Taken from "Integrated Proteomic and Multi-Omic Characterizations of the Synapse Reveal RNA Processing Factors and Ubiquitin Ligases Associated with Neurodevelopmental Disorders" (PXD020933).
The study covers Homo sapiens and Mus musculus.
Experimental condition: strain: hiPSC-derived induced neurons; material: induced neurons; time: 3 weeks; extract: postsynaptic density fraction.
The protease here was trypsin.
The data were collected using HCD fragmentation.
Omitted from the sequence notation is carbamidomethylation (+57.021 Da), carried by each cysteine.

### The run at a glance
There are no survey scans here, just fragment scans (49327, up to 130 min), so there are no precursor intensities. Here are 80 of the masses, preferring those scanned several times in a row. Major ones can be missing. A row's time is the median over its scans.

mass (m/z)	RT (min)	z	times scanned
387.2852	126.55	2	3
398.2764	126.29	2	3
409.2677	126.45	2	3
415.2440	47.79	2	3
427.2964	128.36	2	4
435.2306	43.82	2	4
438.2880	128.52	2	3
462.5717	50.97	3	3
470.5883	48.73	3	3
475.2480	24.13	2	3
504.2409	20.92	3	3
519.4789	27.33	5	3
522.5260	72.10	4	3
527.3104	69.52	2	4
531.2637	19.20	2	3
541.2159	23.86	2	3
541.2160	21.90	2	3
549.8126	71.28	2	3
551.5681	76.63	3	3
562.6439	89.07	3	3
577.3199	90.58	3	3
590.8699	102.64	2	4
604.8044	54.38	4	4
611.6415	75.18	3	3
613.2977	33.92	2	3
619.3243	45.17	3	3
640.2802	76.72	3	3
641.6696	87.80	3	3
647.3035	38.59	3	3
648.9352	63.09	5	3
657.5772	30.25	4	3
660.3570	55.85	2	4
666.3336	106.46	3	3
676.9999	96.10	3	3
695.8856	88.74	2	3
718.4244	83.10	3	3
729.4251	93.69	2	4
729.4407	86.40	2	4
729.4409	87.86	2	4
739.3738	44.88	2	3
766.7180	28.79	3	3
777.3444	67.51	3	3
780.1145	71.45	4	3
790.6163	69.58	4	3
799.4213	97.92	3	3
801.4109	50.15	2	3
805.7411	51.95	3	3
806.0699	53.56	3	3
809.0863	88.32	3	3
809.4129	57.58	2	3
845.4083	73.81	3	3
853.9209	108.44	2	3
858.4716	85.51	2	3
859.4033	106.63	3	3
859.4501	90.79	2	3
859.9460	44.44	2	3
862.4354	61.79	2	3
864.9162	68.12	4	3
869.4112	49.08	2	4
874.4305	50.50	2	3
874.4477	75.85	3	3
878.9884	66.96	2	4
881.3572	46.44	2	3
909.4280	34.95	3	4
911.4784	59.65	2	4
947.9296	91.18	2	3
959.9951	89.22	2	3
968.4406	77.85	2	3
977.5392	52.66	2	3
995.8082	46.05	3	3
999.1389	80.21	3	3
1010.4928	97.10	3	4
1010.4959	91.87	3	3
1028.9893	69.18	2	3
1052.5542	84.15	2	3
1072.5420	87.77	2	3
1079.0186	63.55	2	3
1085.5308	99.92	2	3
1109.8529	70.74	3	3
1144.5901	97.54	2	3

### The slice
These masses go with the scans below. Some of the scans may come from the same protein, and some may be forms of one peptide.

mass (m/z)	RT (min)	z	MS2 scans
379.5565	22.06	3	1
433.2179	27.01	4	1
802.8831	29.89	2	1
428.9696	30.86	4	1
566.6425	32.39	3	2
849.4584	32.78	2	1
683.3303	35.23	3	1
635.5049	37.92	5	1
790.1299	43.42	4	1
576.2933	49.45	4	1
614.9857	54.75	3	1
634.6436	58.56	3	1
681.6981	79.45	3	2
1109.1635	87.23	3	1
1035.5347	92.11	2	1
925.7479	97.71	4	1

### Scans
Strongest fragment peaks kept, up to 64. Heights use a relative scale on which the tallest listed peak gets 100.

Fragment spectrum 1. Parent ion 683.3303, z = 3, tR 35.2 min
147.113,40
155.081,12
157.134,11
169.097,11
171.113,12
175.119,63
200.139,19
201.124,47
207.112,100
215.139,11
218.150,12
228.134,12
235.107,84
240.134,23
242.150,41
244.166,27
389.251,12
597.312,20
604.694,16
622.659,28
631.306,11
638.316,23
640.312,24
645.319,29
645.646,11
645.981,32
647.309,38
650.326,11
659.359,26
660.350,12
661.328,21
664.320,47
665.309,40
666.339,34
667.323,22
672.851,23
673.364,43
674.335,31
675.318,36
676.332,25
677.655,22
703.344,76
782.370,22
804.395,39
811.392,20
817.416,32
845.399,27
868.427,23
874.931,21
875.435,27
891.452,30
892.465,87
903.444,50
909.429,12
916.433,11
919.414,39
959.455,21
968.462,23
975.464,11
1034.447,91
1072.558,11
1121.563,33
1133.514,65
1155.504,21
Peak identities: 175.12 -> y1; 645.65 -> y17^3; 659.36 -> y5; 677.66 -> precursor-17^3; 817.42 -> y14^2; 874.93 -> y15^2; 875.44 -> y15^2 iso1; 903.44 -> y16^2; 959.46 -> y17-17^2; 1155.50 -> b11
Assignment: (+42.01)-AEGDEAARGQQPHQGLWR (fairly confident, 90%)
From: Atlastin-2 (ATL2, Q8NHH9)

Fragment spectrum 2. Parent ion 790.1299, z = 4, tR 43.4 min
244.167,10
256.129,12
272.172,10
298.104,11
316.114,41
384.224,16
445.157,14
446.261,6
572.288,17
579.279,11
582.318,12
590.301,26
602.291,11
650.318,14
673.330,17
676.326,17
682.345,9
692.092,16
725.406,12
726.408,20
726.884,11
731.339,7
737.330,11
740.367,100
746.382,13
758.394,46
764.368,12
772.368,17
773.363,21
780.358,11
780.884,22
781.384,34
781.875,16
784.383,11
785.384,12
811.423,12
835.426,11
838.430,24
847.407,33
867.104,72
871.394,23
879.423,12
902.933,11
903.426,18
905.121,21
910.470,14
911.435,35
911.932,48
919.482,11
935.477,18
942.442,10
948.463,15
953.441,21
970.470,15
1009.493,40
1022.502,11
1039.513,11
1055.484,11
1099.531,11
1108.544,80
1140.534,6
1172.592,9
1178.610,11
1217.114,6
Peak identities: 256.13 -> internal-PAS; 298.10 -> b3-18; 316.11 -> b3; 384.22 -> internal-PASK; 445.16 -> b4; 590.30 -> y9^2; 673.33 -> y17^3; 676.33 -> y11^2; 731.34 -> b21^3; 780.88 -> y13-18^2; 781.38 -> y13-17^2; 847.41 -> y14^2; 867.10 -> y23^3; 905.12 -> y24^3; 911.44 -> y15^2; 911.93 -> y15^2 iso1; 948.46 -> y7-18; 1009.49 -> y17^2; 1099.53 -> y19-18^2; 1108.54 -> y19^2; 1172.59 -> y20^2
Assignment: (+42.01)-SGEENPASKPTPVQDVQGDGRWMSLHHR (fairly confident, 90%)
From: Platelet-activating factor acetylhydrolase IB subunit alpha1 (PAFAH1B3, Q15102)

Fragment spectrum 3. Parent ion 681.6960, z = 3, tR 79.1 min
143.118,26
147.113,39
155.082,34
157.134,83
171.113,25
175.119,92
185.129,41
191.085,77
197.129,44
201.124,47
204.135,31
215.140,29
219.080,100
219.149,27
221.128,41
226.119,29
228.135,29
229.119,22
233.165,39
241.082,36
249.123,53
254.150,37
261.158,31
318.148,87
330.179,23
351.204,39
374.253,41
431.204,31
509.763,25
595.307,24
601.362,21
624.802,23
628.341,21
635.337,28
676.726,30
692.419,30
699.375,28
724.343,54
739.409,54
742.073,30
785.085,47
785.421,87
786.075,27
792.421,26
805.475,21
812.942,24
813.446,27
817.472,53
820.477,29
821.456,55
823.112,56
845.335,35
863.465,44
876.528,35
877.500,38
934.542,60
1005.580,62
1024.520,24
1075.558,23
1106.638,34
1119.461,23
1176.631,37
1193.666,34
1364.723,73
Peak identities: 155.08 -> b2-64; 175.12 -> y1; 191.09 -> a2; 219.08 -> b2; 254.15 -> b3-64; 318.15 -> b3; 692.42 -> y5; 739.41 -> y13^2; 812.94 -> y14^2; 813.45 -> y14^2 iso1; 821.46 -> y6; 863.47 -> y15^2; 934.54 -> y7; 1005.58 -> y8; 1106.64 -> y9; 1176.63 -> y10-17; 1193.67 -> y10; 1364.72 -> y12
Assignment: M(+15.99)AVTFIGNSTAIQ(+0.98)ELFKR (confident, 98%)
From: Tubulin beta chain (TUBB, P07437)

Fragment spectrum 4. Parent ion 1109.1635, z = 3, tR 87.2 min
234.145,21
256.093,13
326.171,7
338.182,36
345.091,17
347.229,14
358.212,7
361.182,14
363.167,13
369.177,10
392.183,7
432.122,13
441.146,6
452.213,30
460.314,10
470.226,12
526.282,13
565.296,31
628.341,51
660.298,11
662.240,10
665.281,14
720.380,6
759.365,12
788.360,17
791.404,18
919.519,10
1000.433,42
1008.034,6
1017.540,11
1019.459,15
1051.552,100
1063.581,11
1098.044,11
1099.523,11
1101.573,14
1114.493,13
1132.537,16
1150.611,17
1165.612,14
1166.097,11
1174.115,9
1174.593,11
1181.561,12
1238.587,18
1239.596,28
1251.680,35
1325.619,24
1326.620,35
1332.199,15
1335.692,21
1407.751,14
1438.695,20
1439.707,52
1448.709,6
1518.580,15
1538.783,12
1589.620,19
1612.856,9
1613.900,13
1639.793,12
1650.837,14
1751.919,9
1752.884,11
Peak identities: 338.18 -> y2; 363.17 -> b3; 788.36 -> y6; 1000.43 -> y8; 1518.58 -> y12; 1589.62 -> y13
Assignment: NTFIGTPYWM(+15.99)APEVIACDENPDATYDYR (fairly confident, 90%)
From: Mitogen-activated protein kinase kinase kinase kinase 4 (MAP4K4, O95819) (or a close relative)
Another precursor seems to contribute: DLYANTVLSGGTTMYPGIADR (2+), giving 361.18 -> y3; 392.18 -> b3; 628.34 -> y6; 791.40 -> y7; 1181.56 -> y11; 1238.59 -> y12; 1325.62 -> y13; 1438.70 -> y14

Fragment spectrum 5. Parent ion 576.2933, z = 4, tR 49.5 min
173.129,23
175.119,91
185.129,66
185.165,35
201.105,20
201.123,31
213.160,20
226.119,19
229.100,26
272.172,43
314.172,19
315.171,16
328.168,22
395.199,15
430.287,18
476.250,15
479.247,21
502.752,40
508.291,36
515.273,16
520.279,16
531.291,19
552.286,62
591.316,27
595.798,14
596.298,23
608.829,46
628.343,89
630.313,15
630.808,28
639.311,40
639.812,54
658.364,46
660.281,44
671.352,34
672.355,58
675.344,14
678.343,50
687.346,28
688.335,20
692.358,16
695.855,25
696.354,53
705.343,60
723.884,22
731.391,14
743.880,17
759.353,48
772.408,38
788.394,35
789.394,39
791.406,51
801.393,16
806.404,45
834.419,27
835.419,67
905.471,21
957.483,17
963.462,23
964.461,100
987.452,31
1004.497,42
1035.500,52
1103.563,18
Peak identities: 175.12 -> y1; 328.17 -> internal-VPM; 502.75 -> y9^2; 515.27 -> y14^3; 552.29 -> y10^2; 608.83 -> y11^2; 658.36 -> y12^2; 660.28 -> b6; 678.34 -> b13^2; 705.34 -> y6; 723.88 -> y13^2; 759.35 -> b7; 772.41 -> y14^2; 987.45 -> b9; 1004.50 -> y9; 1103.56 -> y10
Assignment: VKDSDDVPMVLVGNKCDLAAR (confident, 99%)
From: GTPase HRas (HRAS, P01112)

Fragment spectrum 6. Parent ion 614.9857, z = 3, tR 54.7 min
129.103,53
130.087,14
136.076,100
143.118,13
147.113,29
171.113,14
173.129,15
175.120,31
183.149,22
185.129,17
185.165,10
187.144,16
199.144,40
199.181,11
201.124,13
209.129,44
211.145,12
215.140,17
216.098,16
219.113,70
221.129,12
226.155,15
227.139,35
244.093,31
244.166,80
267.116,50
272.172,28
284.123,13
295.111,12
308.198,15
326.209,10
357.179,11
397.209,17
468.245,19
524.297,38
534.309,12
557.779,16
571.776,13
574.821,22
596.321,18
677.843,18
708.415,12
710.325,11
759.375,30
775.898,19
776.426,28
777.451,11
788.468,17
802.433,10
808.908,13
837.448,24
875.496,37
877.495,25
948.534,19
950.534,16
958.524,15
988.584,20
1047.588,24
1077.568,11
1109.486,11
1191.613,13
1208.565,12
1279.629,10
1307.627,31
Peak identities: 136.08 -> Imm-Y; 175.12 -> y1; 199.14 -> a2; 209.13 -> b2-18; 216.10 -> internal-TGG; 227.14 -> b2; 272.17 -> y2; 308.20 -> b3-18; 326.21 -> b3; 534.31 -> y4; 677.84 -> y12^2; 759.38 -> y13^2; 808.91 -> y14^2; 877.50 -> y8; 948.53 -> y9; 1077.57 -> y10; 1191.61 -> y11
Assignment: (+26.02)-ISVYYNEATGGKYVPR (leaning, 80%) or another sequence or form (doubtful, 20%)
From: Tubulin beta chain (TUBB, P07437), if the peptide is right

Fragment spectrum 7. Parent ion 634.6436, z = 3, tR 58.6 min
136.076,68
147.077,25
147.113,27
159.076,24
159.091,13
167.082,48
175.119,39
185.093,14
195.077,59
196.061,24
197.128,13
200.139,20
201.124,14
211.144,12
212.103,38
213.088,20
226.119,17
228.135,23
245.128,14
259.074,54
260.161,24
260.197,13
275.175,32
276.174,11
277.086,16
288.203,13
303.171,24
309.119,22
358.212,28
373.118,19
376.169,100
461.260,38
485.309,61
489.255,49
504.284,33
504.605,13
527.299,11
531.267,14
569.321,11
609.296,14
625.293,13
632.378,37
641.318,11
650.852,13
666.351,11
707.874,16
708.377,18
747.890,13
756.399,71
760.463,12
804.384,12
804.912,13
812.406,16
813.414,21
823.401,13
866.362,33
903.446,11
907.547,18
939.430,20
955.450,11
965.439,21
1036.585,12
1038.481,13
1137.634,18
Peak identities: 136.08 -> Imm-Y; 147.11 -> y1; 213.09 -> b2-64; 259.07 -> b2-18; 260.20 -> y2; 277.09 -> b2; 373.12 -> b3-18; 485.31 -> y4; 504.61 -> y12^3; 569.32 -> y9^2; 632.38 -> y5; 650.85 -> y10^2; 707.87 -> y11^2; 708.38 -> y11^2 iso1; 747.89 -> y12-17^2; 756.40 -> y12^2; 804.91 -> y13-17^2; 813.41 -> y13^2; 907.55 -> y7; 1036.59 -> y8; 1137.63 -> y9
Assignment: EM(+15.99)NPNYTEFKFPQIK (confident, 99%)
From: Glycogen synthase kinase-3 beta (GSK3B, P49841) (or a close relative)

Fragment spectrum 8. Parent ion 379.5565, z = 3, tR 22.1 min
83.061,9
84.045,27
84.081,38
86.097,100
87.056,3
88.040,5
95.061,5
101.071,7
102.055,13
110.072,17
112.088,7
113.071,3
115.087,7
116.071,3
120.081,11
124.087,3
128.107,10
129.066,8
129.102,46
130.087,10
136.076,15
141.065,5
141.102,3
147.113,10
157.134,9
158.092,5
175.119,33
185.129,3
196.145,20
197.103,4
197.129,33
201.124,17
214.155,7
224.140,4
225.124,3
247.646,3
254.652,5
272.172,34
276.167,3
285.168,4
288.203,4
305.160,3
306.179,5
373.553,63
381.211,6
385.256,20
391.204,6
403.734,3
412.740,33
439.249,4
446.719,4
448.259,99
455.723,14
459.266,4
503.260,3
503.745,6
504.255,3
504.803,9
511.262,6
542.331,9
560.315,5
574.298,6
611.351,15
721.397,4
Peak identities: 84.05 -> Imm-E-18; 86.10 -> Imm-L/I; 101.07 -> a1; 102.06 -> Imm-E; 112.09 -> Imm-R-17; 129.07 -> internal-AG; 157.13 -> internal-LA-28; 158.09 -> y1-17; 175.12 -> y1; 185.13 -> internal-LA; 214.16 -> a2; 224.14 -> b2-18; 225.12 -> b2-17; 254.65 -> b5-18^2; 285.17 -> internal-AGR; 288.20 -> y2; 306.18 -> y5^2; 373.55 -> precursor-18^3; 385.26 -> y3; 403.73 -> y7-18^2; 412.74 -> y7^2; 439.25 -> y8-18^2; 448.26 -> y8^2; 504.80 -> y9^2; 611.35 -> y5
Assignment: QLAGRPEPLR (confident, 99%)
From: Protein tweety homolog 3 (TTYH3, Q9C0H2)

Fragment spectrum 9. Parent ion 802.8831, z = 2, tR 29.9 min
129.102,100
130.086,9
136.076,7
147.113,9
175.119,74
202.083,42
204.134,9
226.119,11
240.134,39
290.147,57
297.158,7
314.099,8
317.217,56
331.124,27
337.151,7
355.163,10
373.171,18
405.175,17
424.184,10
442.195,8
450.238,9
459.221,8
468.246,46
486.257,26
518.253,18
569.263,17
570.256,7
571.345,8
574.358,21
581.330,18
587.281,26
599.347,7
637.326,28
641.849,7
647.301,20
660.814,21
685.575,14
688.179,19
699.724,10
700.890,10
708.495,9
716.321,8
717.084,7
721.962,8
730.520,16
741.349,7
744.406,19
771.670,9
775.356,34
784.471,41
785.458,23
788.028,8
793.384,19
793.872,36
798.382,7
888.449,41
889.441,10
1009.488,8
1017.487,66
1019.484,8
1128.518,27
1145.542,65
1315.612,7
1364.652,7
Peak identities: -
Assignment: unidentified

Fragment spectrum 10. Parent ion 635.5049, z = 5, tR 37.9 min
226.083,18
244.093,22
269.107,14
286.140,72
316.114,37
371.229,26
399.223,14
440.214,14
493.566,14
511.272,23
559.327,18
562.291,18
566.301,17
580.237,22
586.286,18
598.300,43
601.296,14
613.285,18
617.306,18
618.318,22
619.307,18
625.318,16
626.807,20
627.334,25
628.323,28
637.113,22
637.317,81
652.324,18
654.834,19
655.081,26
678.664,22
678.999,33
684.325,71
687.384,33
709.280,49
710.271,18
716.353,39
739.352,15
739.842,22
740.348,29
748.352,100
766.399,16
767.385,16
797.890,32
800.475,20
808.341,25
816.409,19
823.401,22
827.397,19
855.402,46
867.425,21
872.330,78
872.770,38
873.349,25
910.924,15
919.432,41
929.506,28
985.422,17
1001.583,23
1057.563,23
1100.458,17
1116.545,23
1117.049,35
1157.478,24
Compared with scan 2, this peptide measures about 16.00 Da heavier. Recurring here: scan 2's b3. Shifted by that mass, divided by the ion's charge: scan 2's y9^2 to 598.30, y11^2 to 684.33, y14^2 to 855.40, y15^2 to 919.43, y17^3 to 678.66.
Peak identities: 316.11 -> b3; 440.21 -> internal-PVQD; 566.30 -> y9-64^2; 598.30 -> y9^2; 613.29 -> y15^3; 652.32 -> y11-64^2; 678.66 -> y17^3; 679.00 -> y17^3 iso1; 684.33 -> y11^2; 709.28 -> b7-18; 710.27 -> b7-17; 716.35 -> y12-64^2; 739.35 -> y12-18^2; 739.84 -> y12-17^2; 740.35 -> y12-17^2 iso1; 748.35 -> y12^2; 797.89 -> y13^2; 816.41 -> y21^3; 823.40 -> y14-64^2; 855.40 -> y14^2; 910.92 -> y15-17^2; 919.43 -> y15^2; 1116.55 -> y19^2; 1117.05 -> y19^2 iso1
Assignment: (+42.01)-SGEENPASKPTPVQDVQGDGRWM(+15.99)SLHHR (fairly confident, 90%)
From: Platelet-activating factor acetylhydrolase IB subunit alpha1 (PAFAH1B3, Q15102)
Another precursor seems to contribute: LGDLYEEEM(+15.99)R (2+), giving 286.14 -> b3; 399.22 -> b4; 562.29 -> b5; 580.24 -> y4; 1100.46 -> y8; 1157.48 -> y9

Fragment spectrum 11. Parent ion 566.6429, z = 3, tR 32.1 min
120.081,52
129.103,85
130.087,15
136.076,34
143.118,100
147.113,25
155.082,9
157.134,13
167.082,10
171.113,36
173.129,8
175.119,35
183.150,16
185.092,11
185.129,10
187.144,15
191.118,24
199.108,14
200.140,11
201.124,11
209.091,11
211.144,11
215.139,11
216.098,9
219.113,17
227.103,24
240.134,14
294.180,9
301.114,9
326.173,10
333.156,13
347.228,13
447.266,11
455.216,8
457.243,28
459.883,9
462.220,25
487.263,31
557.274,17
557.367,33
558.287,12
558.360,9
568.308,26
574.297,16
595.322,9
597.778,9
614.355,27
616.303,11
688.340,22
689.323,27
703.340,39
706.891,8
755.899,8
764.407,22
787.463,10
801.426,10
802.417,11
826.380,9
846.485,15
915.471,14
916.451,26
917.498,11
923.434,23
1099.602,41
Peak identities: 129.10 -> y1-18; 130.09 -> y1-17; 143.12 -> a2; 147.11 -> y1; 171.11 -> b2; 216.10 -> internal-SGA; 301.11 -> internal-N(+0.98)GQ; 347.23 -> y3; 557.37 -> y5; 614.36 -> y12^2; 706.89 -> y14^2; 755.90 -> y15-17^2; 764.41 -> y15^2; 787.46 -> y7; 1099.60 -> y11
Assignment: GLN(+0.98)GQKPSGATEPITVK (confident, 98%)
From: ELAV-like protein 4 (ELAVL4, P26378)

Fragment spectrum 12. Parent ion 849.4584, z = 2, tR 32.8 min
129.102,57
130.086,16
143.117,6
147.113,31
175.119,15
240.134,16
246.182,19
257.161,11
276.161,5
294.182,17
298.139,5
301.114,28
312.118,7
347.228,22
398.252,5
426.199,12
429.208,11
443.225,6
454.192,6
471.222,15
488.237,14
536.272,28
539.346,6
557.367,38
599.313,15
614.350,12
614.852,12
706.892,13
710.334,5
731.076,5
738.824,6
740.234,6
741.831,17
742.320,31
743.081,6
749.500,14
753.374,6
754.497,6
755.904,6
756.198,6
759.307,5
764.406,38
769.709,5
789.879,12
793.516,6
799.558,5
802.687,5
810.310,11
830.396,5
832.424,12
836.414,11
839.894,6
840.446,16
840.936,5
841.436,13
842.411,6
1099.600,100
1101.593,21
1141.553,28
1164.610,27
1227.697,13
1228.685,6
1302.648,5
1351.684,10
Same neutral mass as scan 11, in a different charge state. Recurring here: scan 11's y1, y3, y5, y11, y12^2, y14^2 and y15^2.
Peak identities: 129.10 -> y1-18; 130.09 -> y1-17; 143.12 -> a2; 147.11 -> y1; 246.18 -> y2; 257.16 -> internal-QK; 301.11 -> internal-N(+0.98)GQ; 347.23 -> y3; 429.21 -> internal-N(+0.98)GQK; 443.23 -> a5; 454.19 -> b5-17; 471.22 -> b5; 557.37 -> y5; 599.31 -> b6; 614.35 -> y12^2; 614.85 -> y12^2 iso1; 706.89 -> y14^2; 764.41 -> y15^2; 840.45 -> precursor-18^2; 1099.60 -> y11; 1141.55 -> b12; 1227.70 -> y12; 1351.68 -> b14
Assignment: GLN(+0.98)GQKPSGATEPITVK (fairly confident, 95%)
From: ELAV-like protein 4 (ELAVL4, P26378)

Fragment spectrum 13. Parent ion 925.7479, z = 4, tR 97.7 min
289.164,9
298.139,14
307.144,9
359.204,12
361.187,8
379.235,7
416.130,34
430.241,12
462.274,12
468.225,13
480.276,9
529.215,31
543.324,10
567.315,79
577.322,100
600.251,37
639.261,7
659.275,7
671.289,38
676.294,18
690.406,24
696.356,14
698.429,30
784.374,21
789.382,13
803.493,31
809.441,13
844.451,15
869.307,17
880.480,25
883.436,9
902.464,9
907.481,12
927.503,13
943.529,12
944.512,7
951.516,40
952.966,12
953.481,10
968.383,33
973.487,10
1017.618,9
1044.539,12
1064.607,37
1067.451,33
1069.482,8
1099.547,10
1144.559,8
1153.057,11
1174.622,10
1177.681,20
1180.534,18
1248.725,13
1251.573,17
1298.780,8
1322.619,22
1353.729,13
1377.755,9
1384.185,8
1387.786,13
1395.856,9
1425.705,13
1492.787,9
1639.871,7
Peak identities: 289.16 -> y5^2; 379.24 -> internal-PPLA; 480.28 -> y4; 577.32 -> y5; 690.41 -> y6; 698.43 -> y13^2; 803.49 -> y7; 844.45 -> y31^4; 1017.62 -> y9; 1144.56 -> b21-17^2; 1153.06 -> b21^2; 1298.78 -> y12; 1384.19 -> b26-17^2; 1395.86 -> y13
Assignment: LPN(+0.98)GRDTPALFNFTTQELSSNPPLATILIPPHAR (doubtful, 25%) or LPNGRDTPALFN(+0.98)FTTQELSSNPPLATILIPPHAR (doubtful, 10%) or LPNGRDTPALFNFTTQELSSNPPLATILIPPHAR at M+1 (doubtful, 5%) or LPNGRDTPALFNFTTQELSSN(+0.98)PPLATILIPPHAR (doubtful, 5%) or another sequence or form (tentative, 55%)
From: Glycogen synthase kinase-3 beta (GSK3B, P49841), if the peptide is right

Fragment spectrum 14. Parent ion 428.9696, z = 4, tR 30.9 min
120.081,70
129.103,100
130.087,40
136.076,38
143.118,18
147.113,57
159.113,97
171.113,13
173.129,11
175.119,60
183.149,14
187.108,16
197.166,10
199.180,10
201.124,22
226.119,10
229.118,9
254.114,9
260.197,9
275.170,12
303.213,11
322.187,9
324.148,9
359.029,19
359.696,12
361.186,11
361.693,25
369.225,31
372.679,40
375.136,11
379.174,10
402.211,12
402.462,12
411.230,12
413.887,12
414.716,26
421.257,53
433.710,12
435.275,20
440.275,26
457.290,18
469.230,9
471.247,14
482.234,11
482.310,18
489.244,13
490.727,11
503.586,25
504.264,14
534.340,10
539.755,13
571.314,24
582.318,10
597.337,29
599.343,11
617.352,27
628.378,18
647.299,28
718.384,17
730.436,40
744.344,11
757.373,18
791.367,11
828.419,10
Peak identities: 120.08 -> Imm-F; 159.11 -> a2; 175.12 -> y1; 187.11 -> b2; 303.21 -> y2; 359.70 -> y5^2; 413.89 -> y10^3; 440.28 -> y3; 489.24 -> b10-18^2; 571.31 -> y4; 718.38 -> y5
Assignment: SVETGHLDGVFMHKR (confident, 99%)
From: Mitogen-activated protein kinase kinase kinase kinase 4 (MAP4K4, O95819) (or a close relative)

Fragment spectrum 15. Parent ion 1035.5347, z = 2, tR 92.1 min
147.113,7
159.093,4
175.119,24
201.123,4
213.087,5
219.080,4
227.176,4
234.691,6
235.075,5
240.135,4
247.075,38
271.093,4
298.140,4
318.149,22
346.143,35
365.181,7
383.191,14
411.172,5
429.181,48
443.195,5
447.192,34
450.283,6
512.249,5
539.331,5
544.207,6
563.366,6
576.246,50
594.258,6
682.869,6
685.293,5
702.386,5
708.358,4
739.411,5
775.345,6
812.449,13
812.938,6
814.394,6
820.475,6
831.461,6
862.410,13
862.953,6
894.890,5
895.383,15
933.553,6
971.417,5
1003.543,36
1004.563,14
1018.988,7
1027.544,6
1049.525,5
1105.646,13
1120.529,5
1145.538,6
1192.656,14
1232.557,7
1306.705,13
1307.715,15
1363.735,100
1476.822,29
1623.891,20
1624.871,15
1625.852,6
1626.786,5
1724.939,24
Peak identities: 175.12 -> y1; 201.12 -> internal-VT; 219.08 -> a2; 247.08 -> b2; 318.15 -> a3; 346.14 -> b3; 383.19 -> b4-64; 429.18 -> b4-18; 447.19 -> b4; 450.28 -> y3; 563.37 -> y4; 576.25 -> b5-18; 594.26 -> b5; 812.45 -> y14^2; 820.48 -> y6; 933.55 -> y7; 1003.54 -> precursor-64^2; 1105.65 -> y9; 1192.66 -> y10; 1306.71 -> y11; 1307.72 -> y11 iso1; 1363.74 -> y12; 1476.82 -> y13; 1623.89 -> y14; 1724.94 -> y15
Assignment: (+27.99)-M(+15.99)AVTFIGNSTAIQELFKR (fairly confident, 90%)
From: Tubulin beta chain (TUBB, P07437)

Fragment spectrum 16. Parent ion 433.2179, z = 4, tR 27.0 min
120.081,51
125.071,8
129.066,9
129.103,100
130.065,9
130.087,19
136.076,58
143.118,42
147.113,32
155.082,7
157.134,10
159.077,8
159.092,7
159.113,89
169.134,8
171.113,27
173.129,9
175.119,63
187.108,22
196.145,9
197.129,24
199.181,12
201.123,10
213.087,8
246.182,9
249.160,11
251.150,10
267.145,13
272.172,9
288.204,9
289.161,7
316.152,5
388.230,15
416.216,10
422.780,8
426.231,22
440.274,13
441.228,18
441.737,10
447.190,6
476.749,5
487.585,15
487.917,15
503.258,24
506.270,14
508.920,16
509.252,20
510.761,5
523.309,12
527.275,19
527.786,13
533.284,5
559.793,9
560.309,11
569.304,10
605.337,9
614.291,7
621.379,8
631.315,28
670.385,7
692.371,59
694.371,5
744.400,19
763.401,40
Peak identities: 120.08 -> Imm-F; 159.11 -> a2; 175.12 -> y1; 187.11 -> b2; 316.15 -> b3; 440.27 -> y3; 523.31 -> y4-64; 559.79 -> y9^2
Assignment: SVETGHLDGVFM(+15.99)HKR at M+1 (tentative, 50%) or another sequence or form (tentative, 50%)
From: Mitogen-activated protein kinase kinase kinase kinase 4 (MAP4K4, O95819) (or a close relative), if the peptide is right

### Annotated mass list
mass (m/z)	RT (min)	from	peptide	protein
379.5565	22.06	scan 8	QLAGRPEPLR	TTYH3
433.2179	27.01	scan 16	SVETGHLDGVFM(+15.99)HKR at M+1 (uncertain)	MAP4K4 (or a close relative), if the peptide is right
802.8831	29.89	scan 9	unknown	-
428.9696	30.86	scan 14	SVETGHLDGVFMHKR	MAP4K4 (or a close relative)
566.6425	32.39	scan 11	GLN(+0.98)GQKPSGATEPITVK	ELAVL4
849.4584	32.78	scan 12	GLN(+0.98)GQKPSGATEPITVK	ELAVL4
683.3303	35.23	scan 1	(+42.01)-AEGDEAARGQQPHQGLWR	ATL2
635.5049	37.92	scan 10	(+42.01)-SGEENPASKPTPVQDVQGDGRWM(+15.99)SLHHR	PAFAH1B3
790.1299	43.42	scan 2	(+42.01)-SGEENPASKPTPVQDVQGDGRWMSLHHR	PAFAH1B3
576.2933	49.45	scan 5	VKDSDDVPMVLVGNKCDLAAR	HRAS
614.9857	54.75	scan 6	(+26.02)-ISVYYNEATGGKYVPR (uncertain)	TUBB, if the peptide is right
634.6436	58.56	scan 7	EM(+15.99)NPNYTEFKFPQIK	GSK3B (or a close relative)
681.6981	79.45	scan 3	M(+15.99)AVTFIGNSTAIQ(+0.98)ELFKR	TUBB
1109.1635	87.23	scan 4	NTFIGTPYWM(+15.99)APEVIACDENPDATYDYR	MAP4K4 (or a close relative)
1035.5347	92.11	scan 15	(+27.99)-M(+15.99)AVTFIGNSTAIQELFKR	TUBB
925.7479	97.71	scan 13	LPN(+0.98)GRDTPALFNFTTQELSSNPPLATILIPPHAR (only a guess)	GSK3B, if the peptide is right

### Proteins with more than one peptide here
- Scans 4 and 14: 2 peptides of Mitogen-activated protein kinase kinase kinase kinase 4 (MAP4K4, O95819). These scans cover residues 186-213 and 1185-1199 of its 1239 residues. Each could also come from a close relative. Scan 16 may belong here too.